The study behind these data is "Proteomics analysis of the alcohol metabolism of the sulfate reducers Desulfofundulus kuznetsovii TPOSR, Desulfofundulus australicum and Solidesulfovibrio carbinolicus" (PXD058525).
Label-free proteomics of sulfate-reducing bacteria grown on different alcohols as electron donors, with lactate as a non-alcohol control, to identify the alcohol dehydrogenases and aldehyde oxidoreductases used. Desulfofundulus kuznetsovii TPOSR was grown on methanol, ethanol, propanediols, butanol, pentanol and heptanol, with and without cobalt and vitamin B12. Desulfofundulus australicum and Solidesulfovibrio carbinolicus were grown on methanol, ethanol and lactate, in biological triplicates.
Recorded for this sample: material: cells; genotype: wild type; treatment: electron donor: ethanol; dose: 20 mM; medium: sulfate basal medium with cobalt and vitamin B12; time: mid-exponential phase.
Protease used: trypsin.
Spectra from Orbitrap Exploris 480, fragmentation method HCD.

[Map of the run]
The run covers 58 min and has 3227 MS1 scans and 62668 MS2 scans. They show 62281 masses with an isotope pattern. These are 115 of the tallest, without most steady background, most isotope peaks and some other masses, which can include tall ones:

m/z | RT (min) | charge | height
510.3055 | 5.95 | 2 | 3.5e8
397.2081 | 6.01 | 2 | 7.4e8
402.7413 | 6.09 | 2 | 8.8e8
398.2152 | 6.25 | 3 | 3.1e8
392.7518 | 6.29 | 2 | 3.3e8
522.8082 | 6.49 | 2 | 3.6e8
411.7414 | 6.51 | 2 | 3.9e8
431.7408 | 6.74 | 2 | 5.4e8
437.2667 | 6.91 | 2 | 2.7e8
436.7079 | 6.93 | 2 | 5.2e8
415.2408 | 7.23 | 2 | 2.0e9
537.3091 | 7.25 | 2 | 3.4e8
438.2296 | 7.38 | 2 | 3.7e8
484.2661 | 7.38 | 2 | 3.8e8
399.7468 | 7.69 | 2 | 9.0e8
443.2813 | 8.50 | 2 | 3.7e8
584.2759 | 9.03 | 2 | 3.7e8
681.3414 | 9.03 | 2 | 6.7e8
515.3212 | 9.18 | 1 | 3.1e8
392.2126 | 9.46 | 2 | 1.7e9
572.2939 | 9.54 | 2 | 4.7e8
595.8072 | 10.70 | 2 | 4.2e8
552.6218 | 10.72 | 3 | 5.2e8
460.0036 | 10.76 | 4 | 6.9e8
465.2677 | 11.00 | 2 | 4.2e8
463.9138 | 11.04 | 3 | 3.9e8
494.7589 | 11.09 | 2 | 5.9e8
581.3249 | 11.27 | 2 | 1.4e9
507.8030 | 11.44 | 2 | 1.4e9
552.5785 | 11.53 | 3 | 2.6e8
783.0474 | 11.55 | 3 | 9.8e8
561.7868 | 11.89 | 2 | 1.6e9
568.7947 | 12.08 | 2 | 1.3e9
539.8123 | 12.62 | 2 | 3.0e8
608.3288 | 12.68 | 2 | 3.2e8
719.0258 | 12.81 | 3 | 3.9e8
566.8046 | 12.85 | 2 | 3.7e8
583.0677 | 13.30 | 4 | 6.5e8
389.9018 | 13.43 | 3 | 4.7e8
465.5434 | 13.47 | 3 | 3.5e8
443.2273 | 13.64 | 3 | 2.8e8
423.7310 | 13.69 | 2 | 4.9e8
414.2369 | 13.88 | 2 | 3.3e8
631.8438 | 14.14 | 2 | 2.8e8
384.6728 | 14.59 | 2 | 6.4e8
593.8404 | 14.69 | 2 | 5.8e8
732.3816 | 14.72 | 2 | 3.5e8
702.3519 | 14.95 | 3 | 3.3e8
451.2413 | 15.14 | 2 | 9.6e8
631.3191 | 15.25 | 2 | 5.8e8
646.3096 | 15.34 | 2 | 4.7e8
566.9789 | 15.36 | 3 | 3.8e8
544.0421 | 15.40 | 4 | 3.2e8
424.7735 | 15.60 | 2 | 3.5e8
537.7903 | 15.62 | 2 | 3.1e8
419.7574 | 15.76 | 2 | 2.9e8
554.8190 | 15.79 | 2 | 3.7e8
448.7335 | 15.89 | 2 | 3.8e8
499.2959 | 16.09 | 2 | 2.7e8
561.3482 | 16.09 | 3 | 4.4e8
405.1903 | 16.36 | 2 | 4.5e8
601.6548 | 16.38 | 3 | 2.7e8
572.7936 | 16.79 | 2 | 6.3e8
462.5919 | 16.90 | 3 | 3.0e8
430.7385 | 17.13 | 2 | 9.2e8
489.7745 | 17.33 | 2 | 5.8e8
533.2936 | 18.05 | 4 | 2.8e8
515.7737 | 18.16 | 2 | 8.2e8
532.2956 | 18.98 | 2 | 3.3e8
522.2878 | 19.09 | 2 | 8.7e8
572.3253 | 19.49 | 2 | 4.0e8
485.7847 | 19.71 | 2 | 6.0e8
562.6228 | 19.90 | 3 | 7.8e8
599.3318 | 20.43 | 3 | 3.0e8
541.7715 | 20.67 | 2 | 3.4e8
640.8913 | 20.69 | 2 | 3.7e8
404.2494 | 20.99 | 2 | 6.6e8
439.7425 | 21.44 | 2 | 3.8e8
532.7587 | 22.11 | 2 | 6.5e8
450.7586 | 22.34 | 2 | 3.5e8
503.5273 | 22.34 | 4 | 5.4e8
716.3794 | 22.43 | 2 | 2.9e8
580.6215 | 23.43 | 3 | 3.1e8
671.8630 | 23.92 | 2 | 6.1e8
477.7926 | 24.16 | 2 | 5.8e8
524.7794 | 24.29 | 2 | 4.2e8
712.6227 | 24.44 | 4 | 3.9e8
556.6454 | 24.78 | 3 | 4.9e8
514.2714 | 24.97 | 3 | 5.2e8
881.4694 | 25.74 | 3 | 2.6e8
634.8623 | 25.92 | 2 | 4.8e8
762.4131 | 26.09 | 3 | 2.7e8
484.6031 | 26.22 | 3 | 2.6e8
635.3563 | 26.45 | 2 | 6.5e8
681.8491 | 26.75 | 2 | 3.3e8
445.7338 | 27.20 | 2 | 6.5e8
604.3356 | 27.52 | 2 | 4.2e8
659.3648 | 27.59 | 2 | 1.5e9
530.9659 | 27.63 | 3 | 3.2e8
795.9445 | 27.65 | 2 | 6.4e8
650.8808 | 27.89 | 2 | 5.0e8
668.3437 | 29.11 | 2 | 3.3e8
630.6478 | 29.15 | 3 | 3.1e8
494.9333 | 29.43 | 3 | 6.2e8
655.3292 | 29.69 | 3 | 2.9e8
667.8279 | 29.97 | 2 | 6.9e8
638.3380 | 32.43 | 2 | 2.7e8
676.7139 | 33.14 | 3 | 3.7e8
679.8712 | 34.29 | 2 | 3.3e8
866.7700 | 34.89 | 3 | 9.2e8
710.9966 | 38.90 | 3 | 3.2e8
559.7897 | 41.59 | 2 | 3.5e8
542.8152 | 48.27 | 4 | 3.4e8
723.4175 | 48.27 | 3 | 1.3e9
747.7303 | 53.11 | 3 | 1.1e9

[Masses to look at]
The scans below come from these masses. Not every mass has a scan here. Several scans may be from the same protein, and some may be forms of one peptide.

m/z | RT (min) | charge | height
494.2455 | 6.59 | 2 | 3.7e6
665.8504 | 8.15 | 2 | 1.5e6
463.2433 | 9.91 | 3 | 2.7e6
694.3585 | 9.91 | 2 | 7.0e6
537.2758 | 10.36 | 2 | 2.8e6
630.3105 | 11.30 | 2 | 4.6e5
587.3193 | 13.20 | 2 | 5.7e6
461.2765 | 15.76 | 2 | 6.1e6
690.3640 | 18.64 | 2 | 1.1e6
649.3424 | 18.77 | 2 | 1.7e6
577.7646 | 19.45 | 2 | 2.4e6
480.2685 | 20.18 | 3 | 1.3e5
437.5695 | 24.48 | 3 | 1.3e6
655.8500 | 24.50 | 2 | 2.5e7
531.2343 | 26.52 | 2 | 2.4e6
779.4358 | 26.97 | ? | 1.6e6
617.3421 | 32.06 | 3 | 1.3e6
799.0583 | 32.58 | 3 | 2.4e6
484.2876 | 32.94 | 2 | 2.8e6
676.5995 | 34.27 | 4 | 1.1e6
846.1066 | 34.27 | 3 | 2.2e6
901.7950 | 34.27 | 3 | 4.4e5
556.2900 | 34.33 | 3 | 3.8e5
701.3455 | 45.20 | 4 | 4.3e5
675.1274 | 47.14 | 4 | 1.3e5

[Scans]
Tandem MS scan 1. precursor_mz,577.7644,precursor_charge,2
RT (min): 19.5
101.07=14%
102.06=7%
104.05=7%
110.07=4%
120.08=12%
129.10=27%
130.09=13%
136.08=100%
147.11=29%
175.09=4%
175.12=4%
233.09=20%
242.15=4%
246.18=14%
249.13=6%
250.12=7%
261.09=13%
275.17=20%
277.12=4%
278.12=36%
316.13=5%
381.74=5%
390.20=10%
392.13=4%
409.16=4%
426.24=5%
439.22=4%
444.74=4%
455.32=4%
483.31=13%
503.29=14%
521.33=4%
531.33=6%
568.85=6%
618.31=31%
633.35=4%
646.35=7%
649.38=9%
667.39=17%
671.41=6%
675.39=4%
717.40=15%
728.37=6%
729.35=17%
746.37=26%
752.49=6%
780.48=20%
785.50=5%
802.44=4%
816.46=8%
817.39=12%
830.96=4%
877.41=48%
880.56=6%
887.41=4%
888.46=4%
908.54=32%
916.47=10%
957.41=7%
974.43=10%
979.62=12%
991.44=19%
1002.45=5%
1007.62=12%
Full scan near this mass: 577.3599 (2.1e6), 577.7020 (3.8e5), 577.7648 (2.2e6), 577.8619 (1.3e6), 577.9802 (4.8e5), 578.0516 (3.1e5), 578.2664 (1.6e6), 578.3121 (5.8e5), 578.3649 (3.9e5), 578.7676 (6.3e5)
ID: YNMQDLDGAK (99%)
Peak identities: 147.11 = y1, 275.17 = y3, 390.20 = y4, 503.29 = y5, 618.31 = y6, 746.37 = y7, 877.41 = y8, 439.22 = y8²⁺, 278.12 = b2, 409.16 = b3, 129.10 = y1-H2O, 130.09 = y1-NH3, 728.37 = y7-H2O, 729.35 = y7-NH3, 974.43 = y9-NH3, 261.09 = b2-NH3, 392.13 = b3-NH3, 250.12 = a2, 101.07 = imm(Q), 104.05 = imm(M), 136.08 = imm(Y)
Probable second peptide in the scan: RVNIPSLQVK (2+), giving 246.18 = y2, 483.31 = b4, 667.39 = b6, 780.48 = b7, 908.54 = b8

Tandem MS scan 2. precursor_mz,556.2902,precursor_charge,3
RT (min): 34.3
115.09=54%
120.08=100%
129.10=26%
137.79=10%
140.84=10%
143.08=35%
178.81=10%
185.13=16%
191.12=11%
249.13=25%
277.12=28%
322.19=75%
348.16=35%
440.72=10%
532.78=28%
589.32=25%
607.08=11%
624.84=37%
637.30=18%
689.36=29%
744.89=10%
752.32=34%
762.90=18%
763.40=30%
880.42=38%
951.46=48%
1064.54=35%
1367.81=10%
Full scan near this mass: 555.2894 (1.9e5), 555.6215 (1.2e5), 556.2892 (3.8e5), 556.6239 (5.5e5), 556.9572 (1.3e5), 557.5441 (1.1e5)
ID: AAFEAILAKDAEDFR (99%)
Peak identities: 322.19 = y2, 637.30 = y5, 752.32 = y6, 880.42 = y7, 440.72 = y7²⁺, 951.46 = y8, 1064.54 = y9, 532.78 = y9²⁺, 589.32 = y10²⁺, 624.84 = y11²⁺, 689.36 = y12²⁺, 143.08 = b2, 115.09 = a2, 185.13 = AI internal, 249.13 = FE-CO internal, 277.12 = FE internal, 348.16 = AFE internal, 120.08 = imm(F)

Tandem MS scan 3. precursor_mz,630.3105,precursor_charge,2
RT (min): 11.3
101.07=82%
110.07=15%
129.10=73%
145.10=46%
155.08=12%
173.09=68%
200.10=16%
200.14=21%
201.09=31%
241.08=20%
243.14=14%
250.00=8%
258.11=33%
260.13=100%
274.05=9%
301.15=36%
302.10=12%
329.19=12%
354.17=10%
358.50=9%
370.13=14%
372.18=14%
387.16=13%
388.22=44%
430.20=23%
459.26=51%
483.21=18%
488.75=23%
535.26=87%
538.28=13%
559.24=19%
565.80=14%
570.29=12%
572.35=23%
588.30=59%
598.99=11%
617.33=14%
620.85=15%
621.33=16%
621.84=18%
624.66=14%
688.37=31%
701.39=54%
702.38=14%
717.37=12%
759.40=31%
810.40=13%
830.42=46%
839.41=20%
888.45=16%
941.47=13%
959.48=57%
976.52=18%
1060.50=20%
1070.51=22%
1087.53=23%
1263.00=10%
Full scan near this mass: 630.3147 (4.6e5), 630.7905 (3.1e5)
ID: TAQEELEAKPGS (99%)
Peak identities: 260.13 = y3, 388.22 = y4, 459.26 = y5, 588.30 = y6, 701.39 = y7, 830.42 = y8, 959.48 = y9, 1087.53 = y10, 173.09 = b2, 301.15 = b3, 430.20 = b4, 559.24 = b5, 570.29 = y6-H2O, 941.47 = y9-H2O, 1070.51 = y10-NH3, 535.26 = y10-H2O²⁺, 155.08 = b2-H2O, 145.10 = a2, 200.10 = AQ internal, 200.14 = AK internal, 201.09 = EA internal, 243.14 = EL internal, 258.11 = QE internal, 329.19 = EAK internal, 354.17 = EEL-H2O internal, 372.18 = EEL internal, 101.07 = imm(Q)

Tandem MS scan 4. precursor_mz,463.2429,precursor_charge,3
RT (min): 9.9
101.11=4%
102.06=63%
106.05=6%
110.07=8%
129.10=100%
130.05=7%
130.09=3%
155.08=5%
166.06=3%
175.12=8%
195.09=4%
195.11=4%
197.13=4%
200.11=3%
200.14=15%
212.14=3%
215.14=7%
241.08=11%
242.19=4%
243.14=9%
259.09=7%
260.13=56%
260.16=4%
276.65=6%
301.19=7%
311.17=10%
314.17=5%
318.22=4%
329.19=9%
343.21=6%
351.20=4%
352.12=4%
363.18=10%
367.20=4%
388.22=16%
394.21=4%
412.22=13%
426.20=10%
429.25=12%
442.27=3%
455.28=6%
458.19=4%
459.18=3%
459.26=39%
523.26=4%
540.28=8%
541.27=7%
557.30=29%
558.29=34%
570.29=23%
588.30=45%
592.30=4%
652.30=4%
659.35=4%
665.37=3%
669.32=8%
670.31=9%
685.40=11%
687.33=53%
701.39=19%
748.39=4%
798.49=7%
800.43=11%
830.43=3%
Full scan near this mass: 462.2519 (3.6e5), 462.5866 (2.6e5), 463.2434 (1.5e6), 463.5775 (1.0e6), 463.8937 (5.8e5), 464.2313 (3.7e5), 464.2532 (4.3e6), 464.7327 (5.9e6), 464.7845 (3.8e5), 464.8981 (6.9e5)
Against scan 3, the neutral mass is about 128.10 Da heavier. Recurring here: scan 3's y3, y4, y5, y6, y7 and y8. Shifted by that mass: that scan's b2 to 301.19 (b3 here), b3 to 429.25 (b4 here), b4 to 558.29 (b5 here), b5 to 687.33 (b6 here).
ID: KTAQEELEAKPGS (99%)
Peak identities: 106.05 = y1, 260.13 = y3, 388.22 = y4, 459.26 = y5, 588.30 = y6, 701.39 = y7, 351.20 = y7²⁺, 830.43 = y8, 363.18 = y10³⁺, 301.19 = b3, 429.25 = b4, 558.29 = b5, 687.33 = b6, 800.43 = b7, 570.29 = y6-H2O, 212.14 = b2-H2O, 412.22 = b4-NH3, 540.28 = b5-H2O, 541.27 = b5-NH3, 669.32 = b6-H2O, 670.31 = b6-NH3, 101.11 = a1, 155.08 = PG internal, 200.11 = AQ internal, 200.14 = AK internal, 215.14 = EL-CO internal, 241.08 = EE-H2O internal, 243.14 = EL internal, 259.09 = EE internal, 311.17 = EAK-H2O internal, 314.17 = LEA internal, 329.19 = EAK internal, 442.27 = LEAK internal, 458.19 = AQEE internal, 102.06 = imm(E)

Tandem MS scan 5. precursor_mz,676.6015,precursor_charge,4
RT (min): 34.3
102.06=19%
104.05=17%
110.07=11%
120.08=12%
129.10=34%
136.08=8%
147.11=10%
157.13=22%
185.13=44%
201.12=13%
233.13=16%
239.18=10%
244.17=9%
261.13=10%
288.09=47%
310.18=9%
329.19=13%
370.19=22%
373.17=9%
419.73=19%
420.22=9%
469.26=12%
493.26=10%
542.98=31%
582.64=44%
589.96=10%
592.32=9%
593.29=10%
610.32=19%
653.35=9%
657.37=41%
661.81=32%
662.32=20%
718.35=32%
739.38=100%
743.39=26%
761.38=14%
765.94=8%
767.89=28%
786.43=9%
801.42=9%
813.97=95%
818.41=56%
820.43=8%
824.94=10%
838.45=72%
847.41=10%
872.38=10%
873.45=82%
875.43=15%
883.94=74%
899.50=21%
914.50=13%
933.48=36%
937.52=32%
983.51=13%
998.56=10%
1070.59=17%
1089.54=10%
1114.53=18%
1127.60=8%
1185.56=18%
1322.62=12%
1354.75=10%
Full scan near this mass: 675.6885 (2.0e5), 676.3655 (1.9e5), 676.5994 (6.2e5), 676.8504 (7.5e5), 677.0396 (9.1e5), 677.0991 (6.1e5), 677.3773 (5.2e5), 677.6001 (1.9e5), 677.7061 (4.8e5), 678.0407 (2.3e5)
ID: EGRPAVEVVMTVLHAGGKFDNDAYK (99%)
Peak identities: 147.11 = y1, 310.18 = y2, 872.38 = y7, 1114.53 = y10, 1185.56 = y11, 593.29 = y11²⁺, 1322.62 = y12, 661.81 = y12²⁺, 718.35 = y13²⁺, 767.89 = y14²⁺, 818.41 = y15²⁺, 883.94 = y16²⁺, 933.48 = y17²⁺, 610.32 = b6, 739.38 = b7, 370.19 = b7²⁺, 838.45 = b8, 419.73 = b8²⁺, 937.52 = b9, 469.26 = b9²⁺, 129.10 = y1-H2O, 875.43 = y16-NH3²⁺, 493.26 = b5-H2O, 592.32 = b6-H2O, 820.43 = b8-H2O, 786.43 = b15-H2O²⁺, 102.06 = a1, 201.12 = TV internal, 104.05 = imm(M), 110.07 = imm(H), 120.08 = imm(F), 136.08 = imm(Y)

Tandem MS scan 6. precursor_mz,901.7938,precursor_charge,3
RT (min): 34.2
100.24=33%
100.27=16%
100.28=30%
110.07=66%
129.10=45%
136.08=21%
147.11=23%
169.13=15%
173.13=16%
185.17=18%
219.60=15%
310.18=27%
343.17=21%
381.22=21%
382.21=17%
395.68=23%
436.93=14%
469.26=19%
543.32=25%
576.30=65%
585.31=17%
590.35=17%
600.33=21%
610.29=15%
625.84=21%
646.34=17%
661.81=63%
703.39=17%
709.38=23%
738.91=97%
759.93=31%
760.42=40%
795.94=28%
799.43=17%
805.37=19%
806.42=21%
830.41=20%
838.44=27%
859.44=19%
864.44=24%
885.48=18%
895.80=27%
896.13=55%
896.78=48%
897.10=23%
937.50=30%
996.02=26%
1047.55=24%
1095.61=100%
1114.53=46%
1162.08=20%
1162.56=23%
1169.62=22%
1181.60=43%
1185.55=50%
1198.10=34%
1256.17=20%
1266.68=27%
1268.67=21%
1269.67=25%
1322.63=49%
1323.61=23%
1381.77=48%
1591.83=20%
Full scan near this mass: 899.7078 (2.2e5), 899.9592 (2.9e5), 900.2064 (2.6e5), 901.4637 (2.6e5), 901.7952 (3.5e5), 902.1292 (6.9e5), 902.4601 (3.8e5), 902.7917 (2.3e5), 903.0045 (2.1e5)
Same neutral mass as scan 5, in a different charge state and at about the same time. The peaks in common include scan 5's b9, b9²⁺, y1, y2, y10, y11, y12 and y12²⁺.
ID: EGRPAVEVVMTVLHAGGKFDNDAYK (90%)
Peak identities: 147.11 = y1, 310.18 = y2, 381.22 = y3, 610.29 = y5, 1114.53 = y10, 1185.55 = y11, 1322.63 = y12, 661.81 = y12²⁺, 343.17 = b3, 838.44 = b8, 937.50 = b9, 469.26 = b9²⁺, 1169.62 = b11, 585.31 = b11²⁺, 1268.67 = b12, 1381.77 = b13, 759.93 = b14²⁺, 1047.55 = b20²⁺, 1162.08 = b22²⁺, 129.10 = y1-H2O, 576.30 = b11-H2O²⁺, 625.84 = b12-H2O²⁺, 895.80 = precursor-H2O³⁺, 896.13 = precursor-NH3³⁺, 110.07 = imm(H), 136.08 = imm(Y), 1269.67 = b12+i

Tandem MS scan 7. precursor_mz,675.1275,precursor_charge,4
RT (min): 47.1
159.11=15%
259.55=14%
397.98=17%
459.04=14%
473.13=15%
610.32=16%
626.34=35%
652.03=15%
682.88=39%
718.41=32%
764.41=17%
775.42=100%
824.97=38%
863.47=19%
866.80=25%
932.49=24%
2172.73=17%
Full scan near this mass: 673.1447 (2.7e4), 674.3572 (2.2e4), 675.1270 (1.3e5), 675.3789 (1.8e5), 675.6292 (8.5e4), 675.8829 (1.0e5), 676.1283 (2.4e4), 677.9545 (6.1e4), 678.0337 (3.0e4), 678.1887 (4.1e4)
ID: VSGGLHGVGVSVVNALSEYLEVTVRR (90%)
Peak identities: 626.34 = y10²⁺, 682.88 = y11²⁺, 718.41 = y12²⁺, 775.42 = y13²⁺, 824.97 = y14²⁺, 866.80 = y25³⁺, 764.41 = b9, 863.47 = b10, 932.49 = b11-H2O, 159.11 = a2

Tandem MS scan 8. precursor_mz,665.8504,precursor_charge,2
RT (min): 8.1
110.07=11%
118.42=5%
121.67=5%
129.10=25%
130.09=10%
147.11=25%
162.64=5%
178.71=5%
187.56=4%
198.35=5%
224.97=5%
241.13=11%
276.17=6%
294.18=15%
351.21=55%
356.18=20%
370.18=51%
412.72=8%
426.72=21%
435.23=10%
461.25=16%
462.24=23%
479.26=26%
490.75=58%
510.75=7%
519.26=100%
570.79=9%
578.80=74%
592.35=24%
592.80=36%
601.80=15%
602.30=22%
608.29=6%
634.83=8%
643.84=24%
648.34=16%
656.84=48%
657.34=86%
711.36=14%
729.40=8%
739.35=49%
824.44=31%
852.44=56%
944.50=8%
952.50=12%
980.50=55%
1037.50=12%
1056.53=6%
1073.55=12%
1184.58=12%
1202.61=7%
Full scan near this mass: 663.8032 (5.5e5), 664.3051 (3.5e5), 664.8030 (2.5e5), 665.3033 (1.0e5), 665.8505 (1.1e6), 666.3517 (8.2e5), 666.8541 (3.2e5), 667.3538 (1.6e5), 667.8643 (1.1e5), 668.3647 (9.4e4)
ID: TREGGTHLQGFK (99%)
Peak identities: 147.11 = y1, 294.18 = y2, 351.21 = y3, 479.26 = y4, 592.35 = y5, 729.40 = y6, 944.50 = y9, 1073.55 = y10, 602.30 = b6, 739.35 = b7, 370.18 = b7²⁺, 852.44 = b8, 426.72 = b8²⁺, 980.50 = b9, 490.75 = b9²⁺, 1037.50 = b10, 519.26 = b10²⁺, 1184.58 = b11, 592.80 = b11²⁺, 129.10 = y1-H2O, 130.09 = y1-NH3, 276.17 = y2-H2O, 461.25 = y4-H2O, 462.24 = y4-NH3, 435.23 = y8-H2O²⁺, 1056.53 = y10-NH3, 241.13 = b2-NH3, 510.75 = b10-NH3²⁺, 711.36 = a7, 824.44 = a8, 952.50 = a9, 656.84 = precursor-H2O²⁺, 657.34 = precursor-NH3²⁺, 110.07 = imm(H)

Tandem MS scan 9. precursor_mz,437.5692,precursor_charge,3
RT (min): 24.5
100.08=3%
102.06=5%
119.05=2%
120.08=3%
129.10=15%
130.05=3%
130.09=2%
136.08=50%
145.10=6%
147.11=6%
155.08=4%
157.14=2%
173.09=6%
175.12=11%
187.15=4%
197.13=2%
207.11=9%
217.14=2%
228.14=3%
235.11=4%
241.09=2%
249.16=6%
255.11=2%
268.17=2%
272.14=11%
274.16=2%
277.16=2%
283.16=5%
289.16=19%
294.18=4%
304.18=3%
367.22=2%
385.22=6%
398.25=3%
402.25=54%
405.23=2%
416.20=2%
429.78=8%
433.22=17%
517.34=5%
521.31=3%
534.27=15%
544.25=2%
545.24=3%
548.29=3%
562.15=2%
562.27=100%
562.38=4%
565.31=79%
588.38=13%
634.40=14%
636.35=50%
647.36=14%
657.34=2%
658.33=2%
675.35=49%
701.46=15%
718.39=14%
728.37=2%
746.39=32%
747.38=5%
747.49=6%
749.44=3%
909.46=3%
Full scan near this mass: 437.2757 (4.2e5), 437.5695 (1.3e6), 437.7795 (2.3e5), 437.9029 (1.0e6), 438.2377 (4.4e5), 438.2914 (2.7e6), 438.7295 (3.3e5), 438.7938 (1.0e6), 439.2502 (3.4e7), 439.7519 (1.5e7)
ID: RFEELAYLNR (99%)
Peak identities: 175.12 = y1, 289.16 = y2, 402.25 = y3, 565.31 = y4, 283.16 = y4²⁺, 636.35 = y5, 749.44 = y6, 304.18 = b2, 433.22 = b3, 562.27 = b4, 675.35 = b5, 746.39 = b6, 909.46 = b7, 272.14 = y2-NH3, 385.22 = y3-NH3, 548.29 = y4-NH3, 416.20 = b3-NH3, 545.24 = b4-NH3, 657.34 = b5-H2O, 658.33 = b5-NH3, 405.23 = a3, 534.27 = a4, 647.36 = a5, 718.39 = a6, 207.11 = AY-CO internal, 228.14 = LN internal, 235.11 = AY internal, 249.16 = YL-CO internal, 277.16 = YL internal, 102.06 = imm(E), 120.08 = imm(F), 136.08 = imm(Y)

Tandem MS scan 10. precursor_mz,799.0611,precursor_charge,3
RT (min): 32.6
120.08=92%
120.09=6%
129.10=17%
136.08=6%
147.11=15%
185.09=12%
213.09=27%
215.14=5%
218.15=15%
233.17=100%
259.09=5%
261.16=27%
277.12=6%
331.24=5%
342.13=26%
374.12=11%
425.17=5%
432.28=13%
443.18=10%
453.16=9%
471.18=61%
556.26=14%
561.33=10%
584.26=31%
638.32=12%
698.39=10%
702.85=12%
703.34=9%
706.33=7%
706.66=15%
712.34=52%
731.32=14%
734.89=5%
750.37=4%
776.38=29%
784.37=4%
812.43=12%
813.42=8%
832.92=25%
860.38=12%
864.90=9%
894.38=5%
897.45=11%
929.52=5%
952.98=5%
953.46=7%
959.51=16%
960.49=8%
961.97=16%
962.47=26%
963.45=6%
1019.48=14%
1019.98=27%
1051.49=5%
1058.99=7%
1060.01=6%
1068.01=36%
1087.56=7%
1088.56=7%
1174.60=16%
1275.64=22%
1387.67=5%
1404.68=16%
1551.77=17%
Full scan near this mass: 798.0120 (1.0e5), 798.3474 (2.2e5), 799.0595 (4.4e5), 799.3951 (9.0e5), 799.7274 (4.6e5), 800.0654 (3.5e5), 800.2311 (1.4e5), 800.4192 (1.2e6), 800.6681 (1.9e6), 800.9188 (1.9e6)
ID: FLPDEEIFETSQFNHETLAK (99%)
Peak identities: 147.11 = y1, 218.15 = y2, 331.24 = y3, 432.28 = y4, 561.33 = y5, 698.39 = y6, 812.43 = y7, 959.51 = y8, 1087.56 = y9, 1174.60 = y10, 1275.64 = y11, 638.32 = y11²⁺, 1404.68 = y12, 702.85 = y12²⁺, 1551.77 = y13, 776.38 = y13²⁺, 832.92 = y14²⁺, 897.45 = y15²⁺, 961.97 = y16²⁺, 1019.48 = y17²⁺, 1068.01 = y18²⁺, 712.34 = y18³⁺, 261.16 = b2, 731.32 = b6, 129.10 = y1-H2O, 1387.67 = y12-NH3, 953.46 = y16-NH3²⁺, 1058.99 = y18-H2O²⁺, 233.17 = a2, 703.34 = a6, 185.09 = PD-CO internal, 213.09 = PD internal, 215.14 = TL internal, 259.09 = EE internal, 277.12 = FE internal, 342.13 = PDE internal, 374.12 = DEE internal, 471.18 = PDEE internal, 584.26 = PDEEI internal, 120.08 = imm(F), 962.47 = y16²⁺+i, 1019.98 = y17²⁺+i, 1088.56 = y9+i

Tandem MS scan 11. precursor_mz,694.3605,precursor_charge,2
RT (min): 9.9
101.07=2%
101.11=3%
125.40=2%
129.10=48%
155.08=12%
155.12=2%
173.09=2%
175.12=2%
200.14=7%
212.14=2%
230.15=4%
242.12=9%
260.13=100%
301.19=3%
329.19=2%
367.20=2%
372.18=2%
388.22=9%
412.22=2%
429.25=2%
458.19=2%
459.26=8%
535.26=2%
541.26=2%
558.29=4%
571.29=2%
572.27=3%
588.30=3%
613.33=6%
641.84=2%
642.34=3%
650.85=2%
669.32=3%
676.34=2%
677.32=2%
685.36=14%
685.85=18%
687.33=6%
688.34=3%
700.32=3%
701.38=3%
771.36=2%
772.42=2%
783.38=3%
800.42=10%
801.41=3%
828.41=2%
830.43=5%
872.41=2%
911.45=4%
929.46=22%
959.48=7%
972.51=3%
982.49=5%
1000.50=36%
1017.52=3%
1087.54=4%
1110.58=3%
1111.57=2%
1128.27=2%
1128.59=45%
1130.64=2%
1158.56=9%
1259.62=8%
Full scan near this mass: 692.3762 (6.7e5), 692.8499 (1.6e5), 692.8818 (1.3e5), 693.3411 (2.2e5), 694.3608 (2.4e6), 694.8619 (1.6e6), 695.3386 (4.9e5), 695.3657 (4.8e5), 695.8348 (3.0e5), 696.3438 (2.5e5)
Same neutral mass as scan 4, in a different charge state and at about the same time. The peaks in common include that scan's b6, b7, y3, y4, y5, y6, y7 and y8.
ID: KTAQEELEAKPGS (99%)
Peak identities: 260.13 = y3, 388.22 = y4, 459.26 = y5, 588.30 = y6, 701.38 = y7, 830.43 = y8, 959.48 = y9, 1087.54 = y10, 1158.56 = y11, 1259.62 = y12, 230.15 = b2, 301.19 = b3, 429.25 = b4, 558.29 = b5, 687.33 = b6, 800.42 = b7, 929.46 = b8, 1000.50 = b9, 1128.59 = b10, 613.33 = b11²⁺, 641.84 = b12²⁺, 242.12 = y3-H2O, 535.26 = y10-H2O²⁺, 212.14 = b2-H2O, 412.22 = b4-NH3, 541.26 = b5-NH3, 669.32 = b6-H2O, 783.38 = b7-NH3, 911.45 = b8-H2O, 982.49 = b9-H2O, 1110.58 = b10-H2O, 1111.57 = b10-NH3, 101.11 = a1, 772.42 = a7, 972.51 = a9, 685.36 = precursor-H2O²⁺, 685.85 = precursor-NH3²⁺, 155.08 = PG internal, 173.09 = TA internal, 200.14 = AK internal, 372.18 = EEL internal, 458.19 = AQEE internal, 101.07 = imm(Q), 642.34 = b12²⁺+i

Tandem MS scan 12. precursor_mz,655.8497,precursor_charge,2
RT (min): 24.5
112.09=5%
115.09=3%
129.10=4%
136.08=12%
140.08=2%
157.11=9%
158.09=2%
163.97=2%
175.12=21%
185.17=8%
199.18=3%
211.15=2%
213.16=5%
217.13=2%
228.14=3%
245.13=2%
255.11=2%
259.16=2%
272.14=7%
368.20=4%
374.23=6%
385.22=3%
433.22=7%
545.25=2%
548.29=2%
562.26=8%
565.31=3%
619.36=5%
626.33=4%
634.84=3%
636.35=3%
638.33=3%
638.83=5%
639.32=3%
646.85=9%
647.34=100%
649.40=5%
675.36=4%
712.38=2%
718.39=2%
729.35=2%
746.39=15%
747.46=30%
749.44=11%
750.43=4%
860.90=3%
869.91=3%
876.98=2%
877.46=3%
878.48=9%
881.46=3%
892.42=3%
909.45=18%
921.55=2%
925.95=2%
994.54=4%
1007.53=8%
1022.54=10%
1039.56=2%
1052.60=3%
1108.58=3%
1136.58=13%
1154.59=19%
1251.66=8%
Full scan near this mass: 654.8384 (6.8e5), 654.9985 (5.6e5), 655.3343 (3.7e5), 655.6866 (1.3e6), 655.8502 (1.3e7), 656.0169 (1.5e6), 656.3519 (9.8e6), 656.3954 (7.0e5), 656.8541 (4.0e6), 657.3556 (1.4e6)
Same neutral mass as scan 9, in a different charge state and at about the same time. The peaks in common include scan 9's b4, b5, b6, b7, y1, y4, y5 and y6.
ID: RFEELAYLNR (99%)
Peak identities: 175.12 = y1, 565.31 = y4, 636.35 = y5, 749.44 = y6, 878.48 = y7, 1007.53 = y8, 1154.59 = y9, 433.22 = b3, 562.26 = b4, 675.36 = b5, 746.39 = b6, 909.45 = b7, 1022.54 = b8, 1136.58 = b9, 157.11 = y1-H2O, 158.09 = y1-NH3, 272.14 = y2-NH3, 385.22 = y3-NH3, 548.29 = y4-NH3, 545.25 = b4-NH3, 718.39 = a6, 881.46 = a7, 994.54 = a8, 1108.58 = a9, 646.85 = precursor-H2O²⁺, 647.34 = precursor-NH3²⁺, 228.14 = LN internal, 112.09 = imm(R-NH3), 136.08 = imm(Y)

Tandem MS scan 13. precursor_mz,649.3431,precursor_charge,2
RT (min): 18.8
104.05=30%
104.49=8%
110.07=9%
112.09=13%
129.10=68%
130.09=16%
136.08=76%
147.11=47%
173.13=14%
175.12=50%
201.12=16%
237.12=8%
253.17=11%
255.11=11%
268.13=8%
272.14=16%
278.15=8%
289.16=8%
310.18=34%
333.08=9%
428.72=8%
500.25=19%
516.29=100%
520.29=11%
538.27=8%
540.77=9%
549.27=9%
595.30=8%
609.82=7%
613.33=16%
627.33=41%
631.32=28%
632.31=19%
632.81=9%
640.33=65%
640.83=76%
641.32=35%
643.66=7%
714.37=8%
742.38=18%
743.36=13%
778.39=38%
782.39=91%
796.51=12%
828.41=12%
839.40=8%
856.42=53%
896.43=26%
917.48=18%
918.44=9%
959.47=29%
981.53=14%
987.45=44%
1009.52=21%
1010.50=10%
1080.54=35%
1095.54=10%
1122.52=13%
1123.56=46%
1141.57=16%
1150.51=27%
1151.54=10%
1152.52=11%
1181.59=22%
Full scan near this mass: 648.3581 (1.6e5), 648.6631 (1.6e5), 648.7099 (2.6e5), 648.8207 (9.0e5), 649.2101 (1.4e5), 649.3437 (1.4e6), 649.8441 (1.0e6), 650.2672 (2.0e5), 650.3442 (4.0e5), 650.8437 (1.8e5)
ID: VTYRFDGGLNR (99%)
Peak identities: 175.12 = y1, 289.16 = y2, 516.29 = y5, 631.32 = y6, 778.39 = y7, 549.27 = y9²⁺, 201.12 = b2, 520.29 = b4, 782.39 = b6, 839.40 = b7, 896.43 = b8, 1009.52 = b9, 1123.56 = b10, 272.14 = y2-NH3, 917.48 = y8-NH3, 1080.54 = y9-NH3, 540.77 = y9-NH3²⁺, 1181.59 = y10-NH3, 173.13 = a2, 640.33 = precursor-H2O²⁺, 640.83 = precursor-NH3²⁺, 112.09 = imm(R-NH3), 136.08 = imm(Y)

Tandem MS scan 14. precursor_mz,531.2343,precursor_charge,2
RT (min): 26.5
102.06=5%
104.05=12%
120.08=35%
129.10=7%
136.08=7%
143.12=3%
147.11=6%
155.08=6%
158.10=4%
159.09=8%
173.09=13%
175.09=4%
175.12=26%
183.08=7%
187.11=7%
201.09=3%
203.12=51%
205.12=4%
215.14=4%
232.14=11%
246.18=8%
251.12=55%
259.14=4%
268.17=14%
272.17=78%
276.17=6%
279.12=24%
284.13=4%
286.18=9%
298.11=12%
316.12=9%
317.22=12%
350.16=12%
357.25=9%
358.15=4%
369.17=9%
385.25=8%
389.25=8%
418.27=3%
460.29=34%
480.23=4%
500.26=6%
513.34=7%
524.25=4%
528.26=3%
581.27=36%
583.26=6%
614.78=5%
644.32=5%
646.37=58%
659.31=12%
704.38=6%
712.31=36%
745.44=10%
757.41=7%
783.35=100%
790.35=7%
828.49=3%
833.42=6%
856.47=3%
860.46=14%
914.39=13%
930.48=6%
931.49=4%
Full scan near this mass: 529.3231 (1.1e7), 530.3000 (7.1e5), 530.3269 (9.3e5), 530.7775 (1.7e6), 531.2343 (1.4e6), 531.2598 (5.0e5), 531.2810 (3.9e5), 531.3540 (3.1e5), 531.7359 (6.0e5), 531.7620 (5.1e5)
ID: FMAMGSFDR (99%)
Peak identities: 175.12 = y1, 524.25 = y4, 581.27 = y5, 712.31 = y6, 783.35 = y7, 914.39 = y8, 279.12 = b2, 350.16 = b3, 251.12 = a2, 104.05 = imm(M), 120.08 = imm(F)
Probable second peptide in the scan: EADVWAITR (2+), giving 201.09 = b2, 276.17 = y2, 316.12 = b3, 389.25 = y3, 460.29 = y4, 646.37 = y5, 745.44 = y6, 860.46 = y7

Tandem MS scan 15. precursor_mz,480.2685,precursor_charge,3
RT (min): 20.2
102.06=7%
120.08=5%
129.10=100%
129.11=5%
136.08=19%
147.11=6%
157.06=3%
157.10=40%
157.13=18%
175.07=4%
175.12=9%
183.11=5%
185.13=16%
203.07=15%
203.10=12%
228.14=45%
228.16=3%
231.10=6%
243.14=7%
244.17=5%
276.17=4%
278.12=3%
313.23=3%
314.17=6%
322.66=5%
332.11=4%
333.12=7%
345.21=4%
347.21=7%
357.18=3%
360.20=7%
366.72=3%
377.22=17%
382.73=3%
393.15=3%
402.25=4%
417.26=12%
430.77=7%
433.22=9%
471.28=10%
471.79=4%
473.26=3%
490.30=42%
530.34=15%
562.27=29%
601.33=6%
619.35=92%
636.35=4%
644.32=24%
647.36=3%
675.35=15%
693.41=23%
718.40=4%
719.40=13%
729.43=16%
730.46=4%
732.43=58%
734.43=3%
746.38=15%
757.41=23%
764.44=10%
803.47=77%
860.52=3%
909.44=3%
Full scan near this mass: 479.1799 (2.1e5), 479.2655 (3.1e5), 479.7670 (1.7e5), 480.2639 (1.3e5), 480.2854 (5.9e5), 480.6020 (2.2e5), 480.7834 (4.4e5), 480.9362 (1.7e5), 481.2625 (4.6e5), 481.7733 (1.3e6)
Compared with scan 9, this peptide measures about 128.10 Da heavier. Shared peaks include scan 9's b3, b4, b5, b6 and b7. Shifted by that mass, divided by the ion's charge: scan 9's y2 to 417.26 (y3 here), y3 to 530.34 (y4 here), y4 to 693.41 (y5 here), y4²⁺ to 347.21 (y5²⁺ here), y5 to 764.44 (y6 here).
ID: RFEELAYLNRK (99%)
Peak identities: 147.11 = y1, 417.26 = y3, 530.34 = y4, 693.41 = y5, 347.21 = y5²⁺, 764.44 = y6, 382.73 = y6²⁺, 433.22 = b3, 562.27 = b4, 675.35 = b5, 746.38 = b6, 909.44 = b7, 129.10 = y1-H2O, 129.11 = a1, 647.36 = a5, 718.40 = a6, 102.06 = imm(E), 120.08 = imm(F), 136.08 = imm(Y)
Probable second peptide in the scan: GVALEITTR (2+), giving 157.10 = b2, 175.12 = y1, 228.14 = b3, 276.17 = y2, 377.22 = y3, 490.30 = y4, 619.35 = y5, 732.43 = y6, 803.47 = y7

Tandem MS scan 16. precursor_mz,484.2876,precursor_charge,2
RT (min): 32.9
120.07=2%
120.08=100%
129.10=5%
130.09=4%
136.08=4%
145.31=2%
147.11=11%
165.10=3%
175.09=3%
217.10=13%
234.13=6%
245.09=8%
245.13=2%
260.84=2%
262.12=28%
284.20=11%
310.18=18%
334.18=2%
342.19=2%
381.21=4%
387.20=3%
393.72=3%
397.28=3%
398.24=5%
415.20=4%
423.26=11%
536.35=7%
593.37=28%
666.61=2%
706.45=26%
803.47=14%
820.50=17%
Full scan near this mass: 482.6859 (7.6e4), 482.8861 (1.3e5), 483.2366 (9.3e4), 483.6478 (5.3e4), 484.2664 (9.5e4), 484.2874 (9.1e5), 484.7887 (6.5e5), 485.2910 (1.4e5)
ID: FNLGLLYK (99%)
Peak identities: 147.11 = y1, 310.18 = y2, 423.26 = y3, 536.35 = y4, 593.37 = y5, 706.45 = y6, 820.50 = y7, 262.12 = b2, 129.10 = y1-H2O, 130.09 = y1-NH3, 803.47 = y7-NH3, 245.09 = b2-NH3, 415.20 = b4-NH3, 234.13 = a2, 284.20 = LGL internal, 397.28 = LGLL internal, 398.24 = NLGL internal, 120.08 = imm(F), 136.08 = imm(Y)

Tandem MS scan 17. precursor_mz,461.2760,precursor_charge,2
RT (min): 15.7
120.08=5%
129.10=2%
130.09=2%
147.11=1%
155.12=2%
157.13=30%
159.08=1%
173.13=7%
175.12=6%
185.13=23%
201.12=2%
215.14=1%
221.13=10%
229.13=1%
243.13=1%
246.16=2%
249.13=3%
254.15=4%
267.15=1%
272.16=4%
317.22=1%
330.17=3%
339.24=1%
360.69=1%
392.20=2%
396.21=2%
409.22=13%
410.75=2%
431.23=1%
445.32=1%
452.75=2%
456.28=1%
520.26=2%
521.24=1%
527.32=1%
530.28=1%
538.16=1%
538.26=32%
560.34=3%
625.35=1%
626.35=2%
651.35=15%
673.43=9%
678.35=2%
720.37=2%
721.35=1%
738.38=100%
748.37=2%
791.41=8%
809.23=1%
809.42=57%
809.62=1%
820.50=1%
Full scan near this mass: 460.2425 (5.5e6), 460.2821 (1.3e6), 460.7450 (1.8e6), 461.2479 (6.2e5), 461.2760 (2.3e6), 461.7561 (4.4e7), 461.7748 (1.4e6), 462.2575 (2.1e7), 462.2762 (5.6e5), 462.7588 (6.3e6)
ID: TFLDKVAK (90%)
Peak identities: 147.11 = y1, 317.22 = y3, 445.32 = y4, 560.34 = y5, 673.43 = y6, 820.50 = y7, 410.75 = y7²⁺, 249.13 = b2, 129.10 = y1-H2O, 130.09 = y1-NH3, 201.12 = y2-NH3, 272.16 = y5-NH3²⁺, 221.13 = a2, 120.08 = imm(F)
Probable second peptide in the scan: IASIEYAR (2+), giving 175.12 = y1, 185.13 = b2, 246.16 = y2, 409.22 = y3, 538.26 = y4, 651.35 = y5, 738.38 = y6, 809.42 = y7

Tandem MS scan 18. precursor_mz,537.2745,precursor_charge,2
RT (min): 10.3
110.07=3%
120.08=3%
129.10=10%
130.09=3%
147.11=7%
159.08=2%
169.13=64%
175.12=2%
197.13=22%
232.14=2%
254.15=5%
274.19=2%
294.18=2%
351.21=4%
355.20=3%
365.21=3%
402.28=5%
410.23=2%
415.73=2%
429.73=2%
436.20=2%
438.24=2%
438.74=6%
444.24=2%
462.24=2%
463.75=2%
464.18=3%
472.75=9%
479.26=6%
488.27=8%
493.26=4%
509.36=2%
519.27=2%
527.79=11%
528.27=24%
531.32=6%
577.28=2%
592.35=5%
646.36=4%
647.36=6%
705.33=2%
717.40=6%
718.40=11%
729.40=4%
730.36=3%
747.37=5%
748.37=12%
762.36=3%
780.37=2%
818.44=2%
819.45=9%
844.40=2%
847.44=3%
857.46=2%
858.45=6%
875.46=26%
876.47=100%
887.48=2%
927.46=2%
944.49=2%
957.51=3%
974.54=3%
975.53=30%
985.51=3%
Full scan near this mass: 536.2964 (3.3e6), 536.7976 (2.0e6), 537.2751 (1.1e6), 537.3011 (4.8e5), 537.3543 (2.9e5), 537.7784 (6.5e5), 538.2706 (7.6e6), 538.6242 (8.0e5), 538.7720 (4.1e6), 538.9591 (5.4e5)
Relative to scan 8, this peptide measures about 257.15 Da lighter. Recurring here: scan 8's y1, y2, y3, y4, y5, y6 and y9. Shifted by that mass: scan 8's b10 to 780.37 (b8 here).
ID: EGGTHLQGFK (99%)
Peak identities: 147.11 = y1, 294.18 = y2, 351.21 = y3, 479.26 = y4, 592.35 = y5, 729.40 = y6, 365.21 = y6²⁺, 415.73 = y7²⁺, 887.48 = y8, 444.24 = y8²⁺, 944.49 = y9, 472.75 = y9²⁺, 780.37 = b8, 129.10 = y1-H2O, 130.09 = y1-NH3, 462.24 = y4-NH3, 463.75 = y9-H2O²⁺, 464.18 = b5-H2O, 577.28 = b6-H2O, 705.33 = b7-H2O, 762.36 = b8-H2O, 159.08 = a2, 528.27 = precursor-H2O²⁺, 110.07 = imm(H), 120.08 = imm(F)

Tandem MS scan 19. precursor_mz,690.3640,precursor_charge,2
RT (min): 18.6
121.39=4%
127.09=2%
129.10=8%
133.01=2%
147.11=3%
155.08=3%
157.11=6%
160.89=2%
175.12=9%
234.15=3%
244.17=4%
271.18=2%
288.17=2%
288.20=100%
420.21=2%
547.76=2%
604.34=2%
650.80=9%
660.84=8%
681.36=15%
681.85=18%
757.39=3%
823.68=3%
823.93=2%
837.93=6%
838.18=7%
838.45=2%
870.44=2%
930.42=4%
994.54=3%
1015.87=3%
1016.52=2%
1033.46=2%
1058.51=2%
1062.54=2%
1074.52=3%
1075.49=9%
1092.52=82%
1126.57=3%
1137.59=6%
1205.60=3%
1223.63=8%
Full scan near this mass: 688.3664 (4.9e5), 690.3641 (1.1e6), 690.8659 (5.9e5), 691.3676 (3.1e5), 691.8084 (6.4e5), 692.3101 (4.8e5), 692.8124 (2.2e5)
ID: RPAMYIGSTDIR (90%)
Peak identities: 175.12 = y1, 288.20 = y2, 1126.57 = y10, 1223.63 = y11, 1092.52 = b10, 1205.60 = b11, 157.11 = y1-H2O, 271.18 = y2-NH3, 1074.52 = b10-H2O, 1075.49 = b10-NH3, 681.36 = precursor-H2O²⁺, 681.85 = precursor-NH3²⁺

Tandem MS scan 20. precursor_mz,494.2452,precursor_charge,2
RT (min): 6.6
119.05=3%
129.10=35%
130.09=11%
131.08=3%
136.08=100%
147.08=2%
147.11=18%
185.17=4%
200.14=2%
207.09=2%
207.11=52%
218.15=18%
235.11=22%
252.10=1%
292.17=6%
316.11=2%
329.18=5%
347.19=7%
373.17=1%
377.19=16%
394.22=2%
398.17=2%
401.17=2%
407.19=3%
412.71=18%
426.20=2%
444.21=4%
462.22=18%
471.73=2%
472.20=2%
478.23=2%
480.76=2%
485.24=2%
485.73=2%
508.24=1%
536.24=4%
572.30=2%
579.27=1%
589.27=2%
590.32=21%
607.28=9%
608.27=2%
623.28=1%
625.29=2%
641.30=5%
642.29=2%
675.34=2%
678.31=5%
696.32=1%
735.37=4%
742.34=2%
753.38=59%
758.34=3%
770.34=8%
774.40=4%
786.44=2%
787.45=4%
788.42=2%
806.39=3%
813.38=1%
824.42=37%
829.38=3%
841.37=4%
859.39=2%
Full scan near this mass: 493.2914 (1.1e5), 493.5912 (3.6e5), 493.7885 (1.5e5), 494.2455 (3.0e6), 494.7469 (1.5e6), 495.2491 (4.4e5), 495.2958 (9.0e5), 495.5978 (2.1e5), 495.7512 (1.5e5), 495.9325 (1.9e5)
ID: YAYKDEAK (99%)
Peak identities: 147.11 = y1, 218.15 = y2, 347.19 = y3, 462.22 = y4, 590.32 = y5, 753.38 = y6, 377.19 = y6²⁺, 824.42 = y7, 412.71 = y7²⁺, 235.11 = b2, 641.30 = b5, 770.34 = b6, 841.37 = b7, 129.10 = y1-H2O, 130.09 = y1-NH3, 200.14 = y2-H2O, 329.18 = y3-H2O, 444.21 = y4-H2O, 735.37 = y6-H2O, 207.11 = a2, 742.34 = a6, 813.38 = a7, 485.24 = precursor-H2O²⁺, 485.73 = precursor-NH3²⁺, 292.17 = YK internal, 373.17 = KDE internal, 407.19 = YKD internal, 536.24 = YKDE internal, 136.08 = imm(Y)

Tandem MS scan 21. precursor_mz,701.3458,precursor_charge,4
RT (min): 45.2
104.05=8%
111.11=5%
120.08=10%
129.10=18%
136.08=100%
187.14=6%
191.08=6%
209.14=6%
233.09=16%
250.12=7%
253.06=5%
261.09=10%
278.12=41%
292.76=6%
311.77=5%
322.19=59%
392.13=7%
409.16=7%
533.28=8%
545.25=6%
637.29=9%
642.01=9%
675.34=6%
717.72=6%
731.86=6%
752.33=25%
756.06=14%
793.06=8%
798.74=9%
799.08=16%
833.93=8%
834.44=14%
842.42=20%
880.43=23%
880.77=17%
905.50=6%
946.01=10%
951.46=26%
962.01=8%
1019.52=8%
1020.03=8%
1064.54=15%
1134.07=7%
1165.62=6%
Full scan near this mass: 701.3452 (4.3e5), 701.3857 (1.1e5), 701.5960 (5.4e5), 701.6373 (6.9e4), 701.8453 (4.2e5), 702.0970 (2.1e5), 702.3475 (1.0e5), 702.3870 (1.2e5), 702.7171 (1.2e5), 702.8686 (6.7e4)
Relative to scan 2, this peptide measures about 1135.51 Da heavier. Recurring here: scan 2's y2, y5, y6, y7, y8 and y9.
ID: YNMQDLDGAKAAFEAILAKDAEDFR (99%)
Peak identities: 322.19 = y2, 637.29 = y5, 752.33 = y6, 880.43 = y7, 951.46 = y8, 1064.54 = y9, 833.93 = y15²⁺, 962.01 = y18²⁺, 1019.52 = y19²⁺, 717.72 = y20³⁺, 756.06 = y21³⁺, 798.74 = y22³⁺, 842.42 = y23³⁺, 278.12 = b2, 409.16 = b3, 261.09 = b2-NH3, 392.13 = b3-NH3, 250.12 = a2, 104.05 = imm(M), 120.08 = imm(F), 136.08 = imm(Y), 799.08 = y22³⁺+i

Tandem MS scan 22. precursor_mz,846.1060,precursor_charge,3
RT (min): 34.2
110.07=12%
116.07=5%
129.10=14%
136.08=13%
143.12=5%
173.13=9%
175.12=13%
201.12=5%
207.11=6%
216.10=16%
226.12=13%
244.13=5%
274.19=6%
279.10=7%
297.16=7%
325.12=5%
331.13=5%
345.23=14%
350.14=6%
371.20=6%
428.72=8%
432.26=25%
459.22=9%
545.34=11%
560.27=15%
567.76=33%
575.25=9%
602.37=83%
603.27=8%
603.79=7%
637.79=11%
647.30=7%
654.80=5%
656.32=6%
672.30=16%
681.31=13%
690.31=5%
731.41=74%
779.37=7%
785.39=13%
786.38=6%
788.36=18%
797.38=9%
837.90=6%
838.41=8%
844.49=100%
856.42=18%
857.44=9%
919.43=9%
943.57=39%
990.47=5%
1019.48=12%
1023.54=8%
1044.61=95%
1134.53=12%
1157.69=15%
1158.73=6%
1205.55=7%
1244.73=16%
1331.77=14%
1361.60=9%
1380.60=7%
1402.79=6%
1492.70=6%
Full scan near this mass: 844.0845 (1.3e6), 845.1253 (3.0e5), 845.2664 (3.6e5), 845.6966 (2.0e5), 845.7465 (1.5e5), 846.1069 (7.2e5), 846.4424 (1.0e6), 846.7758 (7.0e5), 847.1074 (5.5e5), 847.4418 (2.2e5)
ID: SQDKTPQAYDASSITVLEGLSAVR (99%)
Peak identities: 175.12 = y1, 274.19 = y2, 345.23 = y3, 432.26 = y4, 545.34 = y5, 602.37 = y6, 731.41 = y7, 844.49 = y8, 943.57 = y9, 1044.61 = y10, 1157.69 = y11, 1244.73 = y12, 1331.77 = y13, 1402.79 = y14, 216.10 = b2, 331.13 = b3, 459.22 = b4, 560.27 = b5, 785.39 = b7, 856.42 = b8, 428.72 = b8²⁺, 1019.48 = b9, 1134.53 = b10, 567.76 = b10²⁺, 1205.55 = b11, 690.31 = b13²⁺, 1492.70 = b14, 797.38 = b15²⁺, 838.41 = b8-H2O, 637.79 = b12-H2O²⁺, 1361.60 = b13-H2O, 681.31 = b13-H2O²⁺, 788.36 = b15-H2O²⁺, 837.90 = b16-H2O²⁺, 173.13 = SI-CO internal, 201.12 = SI internal, 226.12 = PQ internal, 244.13 = DK internal, 279.10 = YD internal, 297.16 = PQA internal, 350.14 = AYD internal, 575.25 = PQAYD internal, 136.08 = imm(Y)

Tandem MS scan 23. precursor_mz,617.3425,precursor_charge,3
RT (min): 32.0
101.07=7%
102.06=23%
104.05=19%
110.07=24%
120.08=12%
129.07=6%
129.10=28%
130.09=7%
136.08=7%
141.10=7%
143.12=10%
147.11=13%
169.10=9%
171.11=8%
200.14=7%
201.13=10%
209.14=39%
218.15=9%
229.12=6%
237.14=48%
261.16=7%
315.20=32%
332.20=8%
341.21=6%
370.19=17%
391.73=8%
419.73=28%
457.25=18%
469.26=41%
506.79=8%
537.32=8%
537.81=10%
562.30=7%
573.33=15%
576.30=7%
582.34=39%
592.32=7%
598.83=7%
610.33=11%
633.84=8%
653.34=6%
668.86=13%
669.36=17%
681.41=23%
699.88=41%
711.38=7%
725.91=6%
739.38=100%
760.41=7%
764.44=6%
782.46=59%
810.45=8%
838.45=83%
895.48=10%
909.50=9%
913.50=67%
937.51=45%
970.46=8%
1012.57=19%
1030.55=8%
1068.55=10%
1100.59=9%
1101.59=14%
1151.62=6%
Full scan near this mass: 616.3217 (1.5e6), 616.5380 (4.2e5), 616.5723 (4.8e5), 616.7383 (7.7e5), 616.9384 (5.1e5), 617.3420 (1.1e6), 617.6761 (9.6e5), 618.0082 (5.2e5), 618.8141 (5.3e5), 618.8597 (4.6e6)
Relative to scan 6, this peptide measures about 853.35 Da lighter. Recurring here: that scan's b8, b9 and y1. Moved by the same mass: that scan's y11 to 332.20 (y4 here).
ID: EGRPAVEVVMTVLHAGGK (99%)
Peak identities: 147.11 = y1, 261.16 = y3, 332.20 = y4, 469.26 = y5, 582.34 = y6, 681.41 = y7, 341.21 = y7²⁺, 782.46 = y8, 391.73 = y8²⁺, 913.50 = y9, 457.25 = y9²⁺, 1012.57 = y10, 506.79 = y10²⁺, 610.33 = b6, 739.38 = b7, 370.19 = b7²⁺, 838.45 = b8, 419.73 = b8²⁺, 937.51 = b9, 1068.55 = b10, 129.10 = y1-H2O, 130.09 = y1-NH3, 764.44 = y8-H2O, 895.48 = y9-H2O, 592.32 = b6-H2O, 576.30 = b11-H2O²⁺, 102.06 = a1, 810.45 = a8, 101.07 = AG-CO internal, 129.07 = AG internal, 141.10 = PA-CO internal, 143.12 = AV-CO internal, 169.10 = PA internal, 171.11 = AV internal, 201.13 = TV internal, 229.12 = VE internal, 104.05 = imm(M), 110.07 = imm(H)

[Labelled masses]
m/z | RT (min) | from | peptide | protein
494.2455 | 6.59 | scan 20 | YAYKDEAK | Uncharacterized protein (A0A4P6HM43)
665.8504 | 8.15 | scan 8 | TREGGTHLQGFK | gyrB
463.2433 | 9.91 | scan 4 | KTAQEELEAKPGS | Uncharacterized protein (A0A4P6HM43)
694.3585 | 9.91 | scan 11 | KTAQEELEAKPGS | Uncharacterized protein (A0A4P6HM43)
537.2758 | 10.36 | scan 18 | EGGTHLQGFK | gyrB
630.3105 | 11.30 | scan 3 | TAQEELEAKPGS | Uncharacterized protein (A0A4P6HM43)
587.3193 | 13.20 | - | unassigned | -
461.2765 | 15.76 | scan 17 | TFLDKVAK | Uncharacterized protein (A0A4P6HM43)
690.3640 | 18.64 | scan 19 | RPAMYIGSTDIR | gyrB
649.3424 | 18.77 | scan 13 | VTYRFDGGLNR | gyrB
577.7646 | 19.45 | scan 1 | YNMQDLDGAK | Uncharacterized protein (A0A4P6HM43)
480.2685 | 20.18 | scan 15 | RFEELAYLNRK | gyrB
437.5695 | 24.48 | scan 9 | RFEELAYLNR | gyrB
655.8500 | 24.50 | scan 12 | RFEELAYLNR | gyrB
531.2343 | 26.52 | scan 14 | FMAMGSFDR | Uncharacterized protein (A0A4P6HM43)
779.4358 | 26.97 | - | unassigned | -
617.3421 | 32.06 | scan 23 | EGRPAVEVVMTVLHAGGK | gyrB
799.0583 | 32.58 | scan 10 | FLPDEEIFETSQFNHETLAK | gyrB
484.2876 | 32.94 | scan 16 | FNLGLLYK | Uncharacterized protein (A0A4P6HM43)
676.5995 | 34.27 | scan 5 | EGRPAVEVVMTVLHAGGKFDNDAYK | gyrB
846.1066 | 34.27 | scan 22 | SQDKTPQAYDASSITVLEGLSAVR | gyrB
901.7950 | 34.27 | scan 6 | EGRPAVEVVMTVLHAGGKFDNDAYK | gyrB
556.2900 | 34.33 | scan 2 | AAFEAILAKDAEDFR | Uncharacterized protein (A0A4P6HM43)
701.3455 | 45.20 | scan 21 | YNMQDLDGAKAAFEAILAKDAEDFR | Uncharacterized protein (A0A4P6HM43)
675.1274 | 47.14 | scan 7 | VSGGLHGVGVSVVNALSEYLEVTVRR | gyrB

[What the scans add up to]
- Scans 1, 2, 3, 4, 11, 14, 16, 17, 20 and 21: 9 peptides of Uncharacterized protein (C3Y92_10805, A0A4P6HM43, Solidesulfovibrio carbinolicus). These scans cover residues 93-101, 104-111, 128-152, 155-170 and 190-202 of its 202 residues.
- Scans 5, 6, 7, 8, 9, 10, 12, 13, 15, 18, 19, 22 and 23: 11 peptides of DNA gyrase subunit B (gyrB, A0A4V0YQB4, Solidesulfovibrio carbinolicus). These scans cover residues 2-25, 27-38, 90-140, 173-203, 217-227 and 277-288 of its 804 residues.